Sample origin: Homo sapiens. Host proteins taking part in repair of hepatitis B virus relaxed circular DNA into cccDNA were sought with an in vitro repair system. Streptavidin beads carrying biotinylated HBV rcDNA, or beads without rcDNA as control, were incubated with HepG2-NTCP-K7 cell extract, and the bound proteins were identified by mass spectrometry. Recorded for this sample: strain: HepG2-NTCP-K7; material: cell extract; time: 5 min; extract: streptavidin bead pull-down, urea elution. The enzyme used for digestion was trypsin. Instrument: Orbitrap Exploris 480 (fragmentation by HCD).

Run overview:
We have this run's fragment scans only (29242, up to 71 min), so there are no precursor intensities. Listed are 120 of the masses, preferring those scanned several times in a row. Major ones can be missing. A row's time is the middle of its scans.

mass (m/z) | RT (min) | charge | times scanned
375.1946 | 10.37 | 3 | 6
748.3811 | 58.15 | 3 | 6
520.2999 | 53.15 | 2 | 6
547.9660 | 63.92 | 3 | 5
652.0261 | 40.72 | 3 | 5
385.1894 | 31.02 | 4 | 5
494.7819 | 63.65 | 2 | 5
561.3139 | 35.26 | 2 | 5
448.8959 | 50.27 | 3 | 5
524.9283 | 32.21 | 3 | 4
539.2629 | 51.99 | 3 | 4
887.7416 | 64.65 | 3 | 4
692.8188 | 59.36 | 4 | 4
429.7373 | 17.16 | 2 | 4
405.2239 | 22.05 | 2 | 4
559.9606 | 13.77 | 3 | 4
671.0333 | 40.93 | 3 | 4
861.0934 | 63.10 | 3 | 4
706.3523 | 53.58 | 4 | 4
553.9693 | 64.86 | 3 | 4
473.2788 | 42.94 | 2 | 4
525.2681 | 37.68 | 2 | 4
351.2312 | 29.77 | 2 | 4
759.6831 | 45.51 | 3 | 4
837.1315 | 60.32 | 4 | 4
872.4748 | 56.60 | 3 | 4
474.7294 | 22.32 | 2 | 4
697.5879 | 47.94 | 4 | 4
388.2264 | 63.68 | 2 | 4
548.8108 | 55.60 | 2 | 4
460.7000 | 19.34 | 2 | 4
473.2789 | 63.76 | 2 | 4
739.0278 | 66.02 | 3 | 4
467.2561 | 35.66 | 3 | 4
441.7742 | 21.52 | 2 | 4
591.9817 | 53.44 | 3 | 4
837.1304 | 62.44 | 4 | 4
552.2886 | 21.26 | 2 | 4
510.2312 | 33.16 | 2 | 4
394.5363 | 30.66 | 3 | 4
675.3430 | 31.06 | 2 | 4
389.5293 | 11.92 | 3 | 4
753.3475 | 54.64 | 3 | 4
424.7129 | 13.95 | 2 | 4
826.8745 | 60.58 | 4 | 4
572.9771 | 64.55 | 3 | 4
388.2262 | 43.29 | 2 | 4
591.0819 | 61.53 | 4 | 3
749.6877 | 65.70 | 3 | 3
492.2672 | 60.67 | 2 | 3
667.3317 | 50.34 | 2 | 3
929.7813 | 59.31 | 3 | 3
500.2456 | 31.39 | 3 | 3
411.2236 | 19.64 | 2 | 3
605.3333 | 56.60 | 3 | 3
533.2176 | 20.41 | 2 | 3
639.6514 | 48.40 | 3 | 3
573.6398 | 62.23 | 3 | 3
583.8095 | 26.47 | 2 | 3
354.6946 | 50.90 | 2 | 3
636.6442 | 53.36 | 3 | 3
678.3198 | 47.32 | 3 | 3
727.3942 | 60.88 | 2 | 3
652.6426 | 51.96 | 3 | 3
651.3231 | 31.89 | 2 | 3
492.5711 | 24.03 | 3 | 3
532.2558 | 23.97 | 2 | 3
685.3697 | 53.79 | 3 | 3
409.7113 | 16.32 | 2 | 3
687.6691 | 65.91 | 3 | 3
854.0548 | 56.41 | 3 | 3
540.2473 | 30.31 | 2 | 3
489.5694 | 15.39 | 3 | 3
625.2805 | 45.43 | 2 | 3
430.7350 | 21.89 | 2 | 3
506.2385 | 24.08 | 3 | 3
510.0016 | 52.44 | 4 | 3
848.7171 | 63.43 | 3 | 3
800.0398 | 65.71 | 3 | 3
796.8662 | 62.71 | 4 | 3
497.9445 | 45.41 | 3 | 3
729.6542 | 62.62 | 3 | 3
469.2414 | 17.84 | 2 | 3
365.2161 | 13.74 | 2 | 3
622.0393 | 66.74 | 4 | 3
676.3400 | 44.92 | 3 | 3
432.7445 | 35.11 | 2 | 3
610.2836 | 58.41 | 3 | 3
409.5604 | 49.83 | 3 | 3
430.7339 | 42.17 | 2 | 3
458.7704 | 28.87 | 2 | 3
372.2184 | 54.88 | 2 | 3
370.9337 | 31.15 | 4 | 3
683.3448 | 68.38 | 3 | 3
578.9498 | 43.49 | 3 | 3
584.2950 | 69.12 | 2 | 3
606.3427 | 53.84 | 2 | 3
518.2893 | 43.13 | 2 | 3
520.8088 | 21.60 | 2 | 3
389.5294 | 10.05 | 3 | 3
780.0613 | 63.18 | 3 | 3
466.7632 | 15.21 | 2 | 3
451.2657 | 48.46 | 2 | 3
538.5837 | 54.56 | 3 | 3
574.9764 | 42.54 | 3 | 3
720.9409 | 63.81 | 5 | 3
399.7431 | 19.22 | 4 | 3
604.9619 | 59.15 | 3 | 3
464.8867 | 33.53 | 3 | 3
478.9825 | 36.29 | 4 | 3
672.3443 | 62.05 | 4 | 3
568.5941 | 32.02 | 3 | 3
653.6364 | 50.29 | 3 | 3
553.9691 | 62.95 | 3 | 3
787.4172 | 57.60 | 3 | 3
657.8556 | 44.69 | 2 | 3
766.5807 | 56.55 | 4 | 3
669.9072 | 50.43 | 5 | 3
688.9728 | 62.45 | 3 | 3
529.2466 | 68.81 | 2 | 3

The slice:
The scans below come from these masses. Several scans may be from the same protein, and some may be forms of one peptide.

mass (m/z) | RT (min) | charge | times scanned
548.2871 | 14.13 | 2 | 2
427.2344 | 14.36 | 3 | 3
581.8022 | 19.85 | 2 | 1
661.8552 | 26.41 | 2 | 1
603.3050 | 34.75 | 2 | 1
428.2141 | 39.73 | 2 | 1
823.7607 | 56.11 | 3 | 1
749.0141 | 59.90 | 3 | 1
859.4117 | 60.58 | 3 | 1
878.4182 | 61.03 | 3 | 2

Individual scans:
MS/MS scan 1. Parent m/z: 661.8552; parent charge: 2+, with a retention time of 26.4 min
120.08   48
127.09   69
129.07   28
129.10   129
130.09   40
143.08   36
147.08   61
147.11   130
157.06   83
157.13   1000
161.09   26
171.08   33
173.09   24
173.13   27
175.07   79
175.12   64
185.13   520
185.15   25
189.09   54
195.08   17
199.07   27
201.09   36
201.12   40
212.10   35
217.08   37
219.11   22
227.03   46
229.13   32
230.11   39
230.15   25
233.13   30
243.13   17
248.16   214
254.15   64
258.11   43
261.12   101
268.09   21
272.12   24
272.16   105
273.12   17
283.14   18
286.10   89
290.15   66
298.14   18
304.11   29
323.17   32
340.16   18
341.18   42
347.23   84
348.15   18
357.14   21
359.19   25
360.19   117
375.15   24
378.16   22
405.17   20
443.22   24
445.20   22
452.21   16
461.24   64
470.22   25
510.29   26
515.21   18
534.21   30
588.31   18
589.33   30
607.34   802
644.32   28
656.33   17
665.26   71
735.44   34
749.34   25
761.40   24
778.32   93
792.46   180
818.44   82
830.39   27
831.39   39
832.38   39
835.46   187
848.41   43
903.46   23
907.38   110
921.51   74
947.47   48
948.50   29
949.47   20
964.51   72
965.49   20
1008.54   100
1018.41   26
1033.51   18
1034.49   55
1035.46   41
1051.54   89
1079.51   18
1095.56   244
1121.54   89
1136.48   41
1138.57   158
Plausible peptides:
#1 ALSSEGK(carb)PYVTK: high, 90%
Source protein: Spectrin alpha chain, non-erythrocytic 1 (SPTAN1, Q13813)
Peaks accounted for: 129.10 [y1-H2O], 130.09 [y1-NH3], 147.08 [int(SS-CO)], 147.11 [y1], 157.06 [int(SS-H2O)], 157.13 [a2], 173.13 [int(LS-CO)], 175.07 [int(SS)], 185.13 [b2], 189.09 [int(SE-CO)], 199.07 [int(SE-H2O)], 201.12 [int(LS)], 217.08 [int(SE)], 229.13 [int(GK(carb))], 230.15 [y2-H2O], 233.13 [int(PY-CO)], 248.16 [y2], 254.15 [b3-H2O], 261.12 [int(PY)], 272.16 [b3], 286.10 [int(SSE-H2O)], 304.11 [int(SSE)], 341.18 [b4-H2O], 347.23 [y3], 359.19 [b4], 360.19 [int(PYV)], 445.20 [int(SEGK(carb))], 461.24 [int(PYVT)], 470.22 [b5-H2O], 510.29 [y4], 589.33 [y5-H2O], 607.34 [y5], 818.44 [y7-NH3], 835.46 [y7], 947.47 [y8-NH3], 964.51 [y8], 1051.54 [y9], 1121.54 [y10-NH3], 1138.57 [y10]

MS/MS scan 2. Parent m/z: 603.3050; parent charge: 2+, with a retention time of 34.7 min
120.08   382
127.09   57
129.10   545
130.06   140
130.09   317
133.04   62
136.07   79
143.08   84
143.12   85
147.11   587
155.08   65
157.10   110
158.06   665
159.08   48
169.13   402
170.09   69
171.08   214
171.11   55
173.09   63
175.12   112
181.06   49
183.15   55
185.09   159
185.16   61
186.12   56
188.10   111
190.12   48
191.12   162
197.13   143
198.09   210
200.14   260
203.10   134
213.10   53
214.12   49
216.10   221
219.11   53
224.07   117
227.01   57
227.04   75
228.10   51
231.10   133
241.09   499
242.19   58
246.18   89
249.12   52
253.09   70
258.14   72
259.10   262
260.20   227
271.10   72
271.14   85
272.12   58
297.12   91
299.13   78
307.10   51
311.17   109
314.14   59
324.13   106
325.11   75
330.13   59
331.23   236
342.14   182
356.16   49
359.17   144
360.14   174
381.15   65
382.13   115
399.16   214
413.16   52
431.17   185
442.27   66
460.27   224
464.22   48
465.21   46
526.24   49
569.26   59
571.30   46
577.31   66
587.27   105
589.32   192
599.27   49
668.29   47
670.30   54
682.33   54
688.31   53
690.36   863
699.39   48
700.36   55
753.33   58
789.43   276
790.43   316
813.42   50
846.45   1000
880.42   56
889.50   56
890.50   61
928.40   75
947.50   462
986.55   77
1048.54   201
Plausible peptides:
#1 (carb)-NTTGVTEEALK: high, 90%
Source protein: Spectrin alpha chain, non-erythrocytic 1 (SPTAN1, Q13813)
Peaks accounted for: 129.10 [y1-H2O], 130.06 [a1], 130.09 [y1-NH3], 147.11 [y1], 157.10 [int(GV)], 158.06 [b1], 159.08 [int(TG)], 185.09 [int(TT-H2O)], 203.10 [int(TT)], 231.10 [int(TE)], 241.09 [b2-H2O], 242.19 [y2-H2O], 258.14 [int(TGV)], 259.10 [b2], 260.20 [y2], 330.13 [int(EEA)], 331.23 [y3], 342.14 [b3-H2O], 360.14 [int(TEE)], 399.16 [b4-H2O], 431.17 [int(TEEA)], 442.27 [y4-H2O], 460.27 [y4], 571.30 [y5-H2O], 589.32 [y5], 599.27 [b6-H2O], 690.36 [y6], 789.43 [y7], 846.45 [y8], 928.40 [b9-H2O], 947.50 [y9], 1048.54 [y10]

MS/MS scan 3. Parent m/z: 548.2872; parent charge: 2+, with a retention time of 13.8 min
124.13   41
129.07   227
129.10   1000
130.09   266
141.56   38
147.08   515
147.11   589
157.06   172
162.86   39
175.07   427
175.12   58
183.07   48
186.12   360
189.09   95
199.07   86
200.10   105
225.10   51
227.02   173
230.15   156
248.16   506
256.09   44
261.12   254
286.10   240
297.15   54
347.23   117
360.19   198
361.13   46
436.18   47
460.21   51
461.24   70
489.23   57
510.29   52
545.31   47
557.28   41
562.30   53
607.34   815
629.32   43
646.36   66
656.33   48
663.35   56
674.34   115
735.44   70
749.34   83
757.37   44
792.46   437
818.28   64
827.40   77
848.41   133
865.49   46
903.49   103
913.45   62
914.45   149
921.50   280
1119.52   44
Relative to scan 1, this peptide measures about 227.14 Da lighter. The peaks in common include scan 1's y1, y2, y3, y4 and y5.
Plausible peptides:
#1 SSEGKPYVTK: very high, 99%
Source protein: Spectrin alpha chain, non-erythrocytic 1 (SPTAN1, Q13813)
Peaks accounted for: 129.10 [y1-H2O], 130.09 [y1-NH3], 147.08 [a2], 147.11 [y1], 157.06 [b2-H2O], 175.07 [b2], 186.12 [int(GK)], 230.15 [y2-H2O], 248.16 [y2], 261.12 [int(PY)], 286.10 [b3-H2O], 347.23 [y3], 360.19 [int(PYV)], 361.13 [b4], 489.23 [b5], 510.29 [y4], 607.34 [y5], 735.44 [y6], 749.34 [b7], 792.46 [y7], 848.41 [b8], 903.49 [y8-H2O], 921.50 [y8]

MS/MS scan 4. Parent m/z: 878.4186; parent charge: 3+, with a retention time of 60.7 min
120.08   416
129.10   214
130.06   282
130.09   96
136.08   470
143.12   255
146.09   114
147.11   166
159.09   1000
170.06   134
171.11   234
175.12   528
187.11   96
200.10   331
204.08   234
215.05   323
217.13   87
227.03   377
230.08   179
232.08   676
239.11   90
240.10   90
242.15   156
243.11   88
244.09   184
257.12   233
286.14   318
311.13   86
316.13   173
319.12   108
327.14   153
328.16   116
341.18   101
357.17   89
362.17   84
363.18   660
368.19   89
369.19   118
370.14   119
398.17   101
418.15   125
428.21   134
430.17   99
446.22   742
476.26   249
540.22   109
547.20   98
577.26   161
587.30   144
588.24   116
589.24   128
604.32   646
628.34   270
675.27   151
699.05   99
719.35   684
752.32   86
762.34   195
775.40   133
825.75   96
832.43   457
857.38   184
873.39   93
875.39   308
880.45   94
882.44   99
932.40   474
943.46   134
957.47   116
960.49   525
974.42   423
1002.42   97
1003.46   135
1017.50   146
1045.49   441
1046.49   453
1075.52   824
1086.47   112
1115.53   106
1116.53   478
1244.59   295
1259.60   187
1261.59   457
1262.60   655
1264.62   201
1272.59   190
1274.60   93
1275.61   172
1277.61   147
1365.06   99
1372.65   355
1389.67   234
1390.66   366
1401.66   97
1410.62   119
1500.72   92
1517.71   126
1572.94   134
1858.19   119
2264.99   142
Plausible peptides:
#1 YTEH(cam)STVGLAQQWDQLDQLGMR: very low, 35%
#2 (cam)-YTEHSTVGLAQQWDQLDQLGMR: very low, 25%
Source protein: Spectrin alpha chain, non-erythrocytic 1 (SPTAN1, Q13813), if the peptide is right
Peaks accounted for (first sequence): 136.08 [imm Y], 143.12 [int(GL-CO)], 159.09 [imm W], 171.11 [int(GL)], 175.12 [y1], 200.10 [int(AQ)], 242.15 [int(QL)], 244.09 [int(DQ)], 257.12 [int(QQ)], 328.16 [int(AQQ)], 357.17 [int(DQL)], 363.18 [y3], 430.17 [int(QWD)], 476.26 [y4], 587.30 [y5-NH3], 588.24 [b4], 604.32 [y5], 675.27 [b5], 719.35 [y6], 832.43 [y7], 857.38 [b7-H2O], 875.39 [b7], 932.40 [b8], 943.46 [y8-NH3], 960.49 [y8], 1017.50 [a9], 1045.49 [b9], 1046.49 [b9 isotope], 1075.52 [y9], 1116.53 [b10], 1244.59 [b11], 1261.59 [y10], 1262.60 [y10 isotope], 1372.65 [b12], 1517.71 [y12]

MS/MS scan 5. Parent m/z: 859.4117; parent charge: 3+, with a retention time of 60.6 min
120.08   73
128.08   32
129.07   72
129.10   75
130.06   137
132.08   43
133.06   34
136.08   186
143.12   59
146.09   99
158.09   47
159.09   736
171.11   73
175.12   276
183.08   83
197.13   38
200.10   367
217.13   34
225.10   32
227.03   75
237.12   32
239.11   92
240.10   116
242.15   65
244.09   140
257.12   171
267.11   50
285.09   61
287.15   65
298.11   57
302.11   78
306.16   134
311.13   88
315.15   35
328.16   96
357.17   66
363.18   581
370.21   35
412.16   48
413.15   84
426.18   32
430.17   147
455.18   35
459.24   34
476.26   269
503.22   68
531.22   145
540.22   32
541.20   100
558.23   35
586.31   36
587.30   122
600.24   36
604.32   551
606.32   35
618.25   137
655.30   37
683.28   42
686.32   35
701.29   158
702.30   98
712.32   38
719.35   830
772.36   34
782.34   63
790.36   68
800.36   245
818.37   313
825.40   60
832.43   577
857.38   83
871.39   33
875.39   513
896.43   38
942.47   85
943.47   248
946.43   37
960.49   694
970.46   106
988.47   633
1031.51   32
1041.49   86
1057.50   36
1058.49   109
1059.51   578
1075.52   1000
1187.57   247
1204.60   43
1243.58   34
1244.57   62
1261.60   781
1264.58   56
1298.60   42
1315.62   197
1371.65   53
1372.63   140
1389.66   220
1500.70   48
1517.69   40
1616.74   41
Plausible peptides:
#1 YTEHSTVGLAQQWDQLDQLGMR: very high, 99%
Source protein: Spectrin alpha chain, non-erythrocytic 1 (SPTAN1, Q13813)
Peaks accounted for: 136.08 [imm Y], 143.12 [int(GL-CO)], 158.09 [y1-NH3], 159.09 [imm W], 171.11 [int(GL)], 175.12 [y1], 200.10 [int(AQ)], 225.10 [int(HS)], 237.12 [a2], 239.11 [int(EH-CO)], 242.15 [int(QL)], 244.09 [int(DQ)], 257.12 [int(QQ)], 267.11 [int(EH)], 287.15 [int(QW-CO)], 302.11 [int(WD)], 306.16 [y2], 315.15 [int(QW)], 328.16 [int(AQQ)], 357.17 [int(DQL)], 363.18 [y3], 370.21 [int(GLAQ)], 430.17 [int(QWD)], 459.24 [y4-NH3], 476.26 [y4], 503.22 [a4], 531.22 [b4], 558.23 [int(QQWD)], 587.30 [y5-NH3], 600.24 [b5-H2O], 604.32 [y5], 618.25 [b5], 686.32 [y11-H2O++], 701.29 [b6-H2O], 719.35 [y6], 800.36 [b7-H2O], 818.37 [b7], 832.43 [y7], 857.38 [b8-H2O], 875.39 [b8], 942.47 [y8-H2O], 943.47 [y8-NH3], 960.49 [y8], 970.46 [b9-H2O], 988.47 [b9], 1031.51 [a10], 1041.49 [b10-H2O], 1057.50 [y9-H2O], 1058.49 [y9-NH3], 1059.51 [b10], 1075.52 [y9], 1187.57 [b11], 1243.58 [y10-H2O], 1244.57 [y10-NH3], 1261.60 [y10], 1298.60 [b12-NH3], 1315.62 [b12], 1371.65 [y11-H2O], 1372.63 [y11-NH3], 1389.66 [y11], 1500.70 [y12-NH3], 1616.74 [b14]

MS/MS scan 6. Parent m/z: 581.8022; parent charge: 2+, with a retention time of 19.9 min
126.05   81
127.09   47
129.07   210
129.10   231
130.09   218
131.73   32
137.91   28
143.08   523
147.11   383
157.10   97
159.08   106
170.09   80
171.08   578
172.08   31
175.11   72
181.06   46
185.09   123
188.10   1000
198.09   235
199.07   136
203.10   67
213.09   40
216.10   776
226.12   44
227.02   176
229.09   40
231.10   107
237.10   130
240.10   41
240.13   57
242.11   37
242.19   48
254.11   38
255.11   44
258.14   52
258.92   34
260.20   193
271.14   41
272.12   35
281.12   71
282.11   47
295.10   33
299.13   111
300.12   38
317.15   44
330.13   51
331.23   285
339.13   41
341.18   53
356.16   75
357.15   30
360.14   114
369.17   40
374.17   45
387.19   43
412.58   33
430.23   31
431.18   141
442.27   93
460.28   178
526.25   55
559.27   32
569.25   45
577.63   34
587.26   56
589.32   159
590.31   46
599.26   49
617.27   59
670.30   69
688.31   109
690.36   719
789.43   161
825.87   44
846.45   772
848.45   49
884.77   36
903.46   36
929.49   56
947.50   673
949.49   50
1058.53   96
Relative to scan 2, this peptide measures about 43.01 Da lighter. Shared peaks include that scan's y2, y3, y4, y5, y6, y7, y8 and y9. Shifted by that mass: that scan's b2 to 216.10.
Plausible peptides:
#1 NTTGVTEEALK: very high, 99%
Source protein: Spectrin alpha chain, non-erythrocytic 1 (SPTAN1, Q13813)
Peaks accounted for: 129.10 [y1-H2O], 130.09 [y1-NH3], 147.11 [y1], 157.10 [int(GV)], 159.08 [int(TG)], 175.11 [int(TT-CO)], 185.09 [int(TT-H2O)], 188.10 [a2], 198.09 [b2-H2O], 199.07 [b2-NH3], 203.10 [int(TT)], 213.09 [int(TE-H2O)], 216.10 [b2], 231.10 [int(TE)], 240.13 [int(TGV-H2O)], 242.19 [y2-H2O], 258.14 [int(TGV)], 260.20 [y2], 299.13 [b3-H2O], 300.12 [b3-NH3], 317.15 [b3], 330.13 [int(EEA)], 331.23 [y3], 356.16 [b4-H2O], 360.14 [int(TEE)], 374.17 [b4], 387.19 [int(GVTE)], 431.18 [int(TEEA)], 442.27 [y4-H2O], 460.28 [y4], 589.32 [y5], 690.36 [y6], 789.43 [y7], 846.45 [y8], 929.49 [y9-H2O], 947.50 [y9]

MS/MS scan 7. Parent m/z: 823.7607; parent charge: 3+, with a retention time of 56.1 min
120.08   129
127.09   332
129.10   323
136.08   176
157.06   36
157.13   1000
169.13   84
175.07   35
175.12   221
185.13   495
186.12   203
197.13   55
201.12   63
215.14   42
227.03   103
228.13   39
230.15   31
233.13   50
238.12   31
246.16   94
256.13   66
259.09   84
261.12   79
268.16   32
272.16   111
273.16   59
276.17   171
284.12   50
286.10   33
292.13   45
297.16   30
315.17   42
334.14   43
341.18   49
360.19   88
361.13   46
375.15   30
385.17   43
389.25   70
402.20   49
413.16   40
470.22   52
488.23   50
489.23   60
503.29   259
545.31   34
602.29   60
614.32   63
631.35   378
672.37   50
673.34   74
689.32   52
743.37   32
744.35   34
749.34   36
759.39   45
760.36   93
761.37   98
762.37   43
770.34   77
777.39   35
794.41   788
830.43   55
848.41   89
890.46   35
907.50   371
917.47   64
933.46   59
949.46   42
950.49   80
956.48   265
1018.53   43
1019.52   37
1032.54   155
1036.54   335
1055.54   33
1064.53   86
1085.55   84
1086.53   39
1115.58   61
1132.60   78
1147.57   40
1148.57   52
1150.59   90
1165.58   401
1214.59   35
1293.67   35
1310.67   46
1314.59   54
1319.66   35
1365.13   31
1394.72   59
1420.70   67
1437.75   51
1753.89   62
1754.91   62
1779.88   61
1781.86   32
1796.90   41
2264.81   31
Plausible peptides:
#1 ALSSEGKPYVTK(carb)EELYQNLTR: high, 90%
Source protein: Spectrin alpha chain, non-erythrocytic 1 (SPTAN1, Q13813)
Peaks accounted for: 136.08 [imm Y], 157.06 [int(SS-H2O)], 157.13 [a2], 175.07 [int(SS)], 175.12 [y1], 185.13 [b2], 186.12 [y3-H2O++], 197.13 [int(LT-H2O)], 201.12 [int(LS)], 215.14 [int(LT)], 228.13 [int(NL)], 233.13 [int(PY-CO)], 259.09 [int(EE)], 261.12 [int(PY)], 272.16 [b3], 273.16 [int(TK(carb))], 276.17 [y2], 292.13 [int(YQ)], 297.16 [int(EGK-H2O)], 315.17 [int(EGK)], 341.18 [b4-H2O], 360.19 [int(PYV)], 361.13 [int(SSEG)], 402.20 [int(TK(carb)E)], 470.22 [b5-H2O], 488.23 [b5], 503.29 [y4], 614.32 [y5-NH3], 631.35 [y5], 673.34 [b7], 777.39 [y6-NH3], 794.41 [y6], 907.50 [y7], 933.46 [b9], 1018.53 [y8-H2O], 1019.52 [y8-NH3], 1032.54 [b10], 1036.54 [y8], 1115.58 [b11-H2O], 1147.57 [y9-H2O], 1148.57 [y9-H2O isotope], 1165.58 [y9], 1319.66 [y10-NH3], 1420.70 [y11-NH3], 1779.88 [y14-NH3], 1796.90 [y14]

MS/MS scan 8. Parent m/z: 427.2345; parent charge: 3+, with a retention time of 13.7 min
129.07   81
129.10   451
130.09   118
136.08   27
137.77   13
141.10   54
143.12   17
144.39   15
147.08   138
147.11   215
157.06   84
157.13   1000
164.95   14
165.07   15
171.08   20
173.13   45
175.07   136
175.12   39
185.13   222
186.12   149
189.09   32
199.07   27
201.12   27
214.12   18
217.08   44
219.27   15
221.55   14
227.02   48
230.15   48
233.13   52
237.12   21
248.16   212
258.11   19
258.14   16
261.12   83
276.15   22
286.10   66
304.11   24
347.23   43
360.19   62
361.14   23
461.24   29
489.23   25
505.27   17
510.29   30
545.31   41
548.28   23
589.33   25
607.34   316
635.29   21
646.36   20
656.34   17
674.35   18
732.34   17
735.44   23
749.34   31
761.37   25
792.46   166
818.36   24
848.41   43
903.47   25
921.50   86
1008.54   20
Relative to scan 1, this peptide measures about 43.01 Da lighter. Shared peaks include scan 1's b2, y1, y2, y3, y4 and y5. Shifted by that mass: scan 1's y7 to 792.46, y8 to 921.50, y9 to 1008.54.
Plausible peptides:
#1 ALSSEGKPYVTK: very high, 99%
Source protein: Spectrin alpha chain, non-erythrocytic 1 (SPTAN1, Q13813)
Peaks accounted for: 129.10 [y1-H2O], 130.09 [y1-NH3], 136.08 [imm Y], 147.08 [int(SS-CO)], 147.11 [y1], 157.06 [int(SS-H2O)], 157.13 [a2], 173.13 [int(LS-CO)], 175.07 [int(SS)], 185.13 [b2], 186.12 [int(GK)], 189.09 [int(SE-CO)], 199.07 [int(SE-H2O)], 201.12 [int(LS)], 217.08 [int(SE)], 230.15 [y2-H2O], 233.13 [int(PY-CO)], 248.16 [y2], 261.12 [int(PY)], 286.10 [int(SSE-H2O)], 304.11 [int(SSE)], 347.23 [y3], 360.19 [int(PYV)], 361.14 [int(SSEG)], 461.24 [int(PYVT)], 510.29 [y4], 548.28 [y10++], 589.33 [y5-H2O], 607.34 [y5], 735.44 [y6], 792.46 [y7], 921.50 [y8], 1008.54 [y9]

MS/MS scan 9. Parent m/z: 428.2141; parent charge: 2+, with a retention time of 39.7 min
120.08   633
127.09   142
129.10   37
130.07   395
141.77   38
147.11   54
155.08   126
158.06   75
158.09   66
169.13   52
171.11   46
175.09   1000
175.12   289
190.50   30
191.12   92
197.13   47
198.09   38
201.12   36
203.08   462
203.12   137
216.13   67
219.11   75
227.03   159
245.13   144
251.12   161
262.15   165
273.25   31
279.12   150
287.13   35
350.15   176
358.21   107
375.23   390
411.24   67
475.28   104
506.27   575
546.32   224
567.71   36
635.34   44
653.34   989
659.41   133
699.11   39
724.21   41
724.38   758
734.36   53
Plausible peptides:
#1 MAFMISR: very high, 99%
Source protein: Spectrin alpha chain, non-erythrocytic 1 (SPTAN1, Q13813)
Peaks accounted for: 120.08 [imm F], 158.09 [y1-NH3], 175.09 [a2], 175.12 [y1], 191.12 [int(AF-CO)], 201.12 [int(IS)], 203.08 [b2], 219.11 [int(AF)], 245.13 [y2-NH3], 251.12 [int(FM-CO)], 262.15 [y2], 279.12 [int(FM)], 350.15 [b3], 358.21 [y3-NH3], 375.23 [y3], 506.27 [y4], 653.34 [y5], 724.38 [y6]

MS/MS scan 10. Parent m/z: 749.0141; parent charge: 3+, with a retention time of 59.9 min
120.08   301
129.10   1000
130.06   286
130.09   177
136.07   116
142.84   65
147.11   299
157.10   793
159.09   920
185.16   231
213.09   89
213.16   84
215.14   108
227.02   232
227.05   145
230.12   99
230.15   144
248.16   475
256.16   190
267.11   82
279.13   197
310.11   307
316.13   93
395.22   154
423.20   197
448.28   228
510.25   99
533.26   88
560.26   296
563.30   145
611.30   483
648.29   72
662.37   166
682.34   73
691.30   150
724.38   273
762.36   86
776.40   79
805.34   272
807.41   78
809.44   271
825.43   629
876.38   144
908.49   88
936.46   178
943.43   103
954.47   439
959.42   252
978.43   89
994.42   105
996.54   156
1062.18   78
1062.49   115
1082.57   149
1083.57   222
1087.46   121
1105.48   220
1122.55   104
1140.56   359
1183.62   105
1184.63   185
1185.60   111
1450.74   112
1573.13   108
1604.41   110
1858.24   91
Plausible peptides:
#1 (carb)-EHIHMNATQWETLTDFTK: high, 85%
Source protein: DNA/RNA-binding protein KIN17 (KIN, O60870)
Peaks accounted for: 120.08 [imm F], 129.10 [y1-H2O], 130.09 [y1-NH3], 147.11 [y1], 159.09 [imm W], 215.14 [int(TL)], 230.12 [int(TQ)], 230.15 [y2-H2O], 248.16 [y2], 310.11 [b2], 316.13 [int(WE)], 395.22 [y3], 423.20 [b3], 510.25 [y4], 560.26 [b4], 611.30 [y5], 691.30 [b5], 724.38 [y6], 805.34 [b6], 825.43 [y7], 876.38 [b7], 936.46 [y8-H2O], 954.47 [y8], 959.42 [b8-H2O], 1105.48 [b9], 1122.55 [y9-H2O], 1140.56 [y9]

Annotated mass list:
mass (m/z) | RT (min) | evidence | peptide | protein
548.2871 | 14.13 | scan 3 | SSEGKPYVTK | SPTAN1
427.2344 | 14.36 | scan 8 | ALSSEGKPYVTK | SPTAN1
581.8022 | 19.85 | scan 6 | NTTGVTEEALK | SPTAN1
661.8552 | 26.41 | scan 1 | ALSSEGK(carb)PYVTK | SPTAN1
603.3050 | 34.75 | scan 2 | (carb)-NTTGVTEEALK | SPTAN1
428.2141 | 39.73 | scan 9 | MAFMISR | SPTAN1
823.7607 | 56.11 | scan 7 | ALSSEGKPYVTK(carb)EELYQNLTR | SPTAN1
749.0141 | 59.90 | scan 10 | (carb)-EHIHMNATQWETLTDFTK | KIN
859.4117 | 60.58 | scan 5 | YTEHSTVGLAQQWDQLDQLGMR | SPTAN1
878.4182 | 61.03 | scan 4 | YTEH(cam)STVGLAQQWDQLDQLGMR (only a guess) | SPTAN1, if the peptide is right

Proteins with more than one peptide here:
- Scans 1, 2, 3, 5, 6, 7, 8 and 9: 6 peptides of Spectrin alpha chain, non-erythrocytic 1 (SPTAN1, Q13813). These scans cover residues 2282-2303, 2316-2326, 2392-2398 and 2415-2435 of its 2472 residues. Scan 4 may belong here too.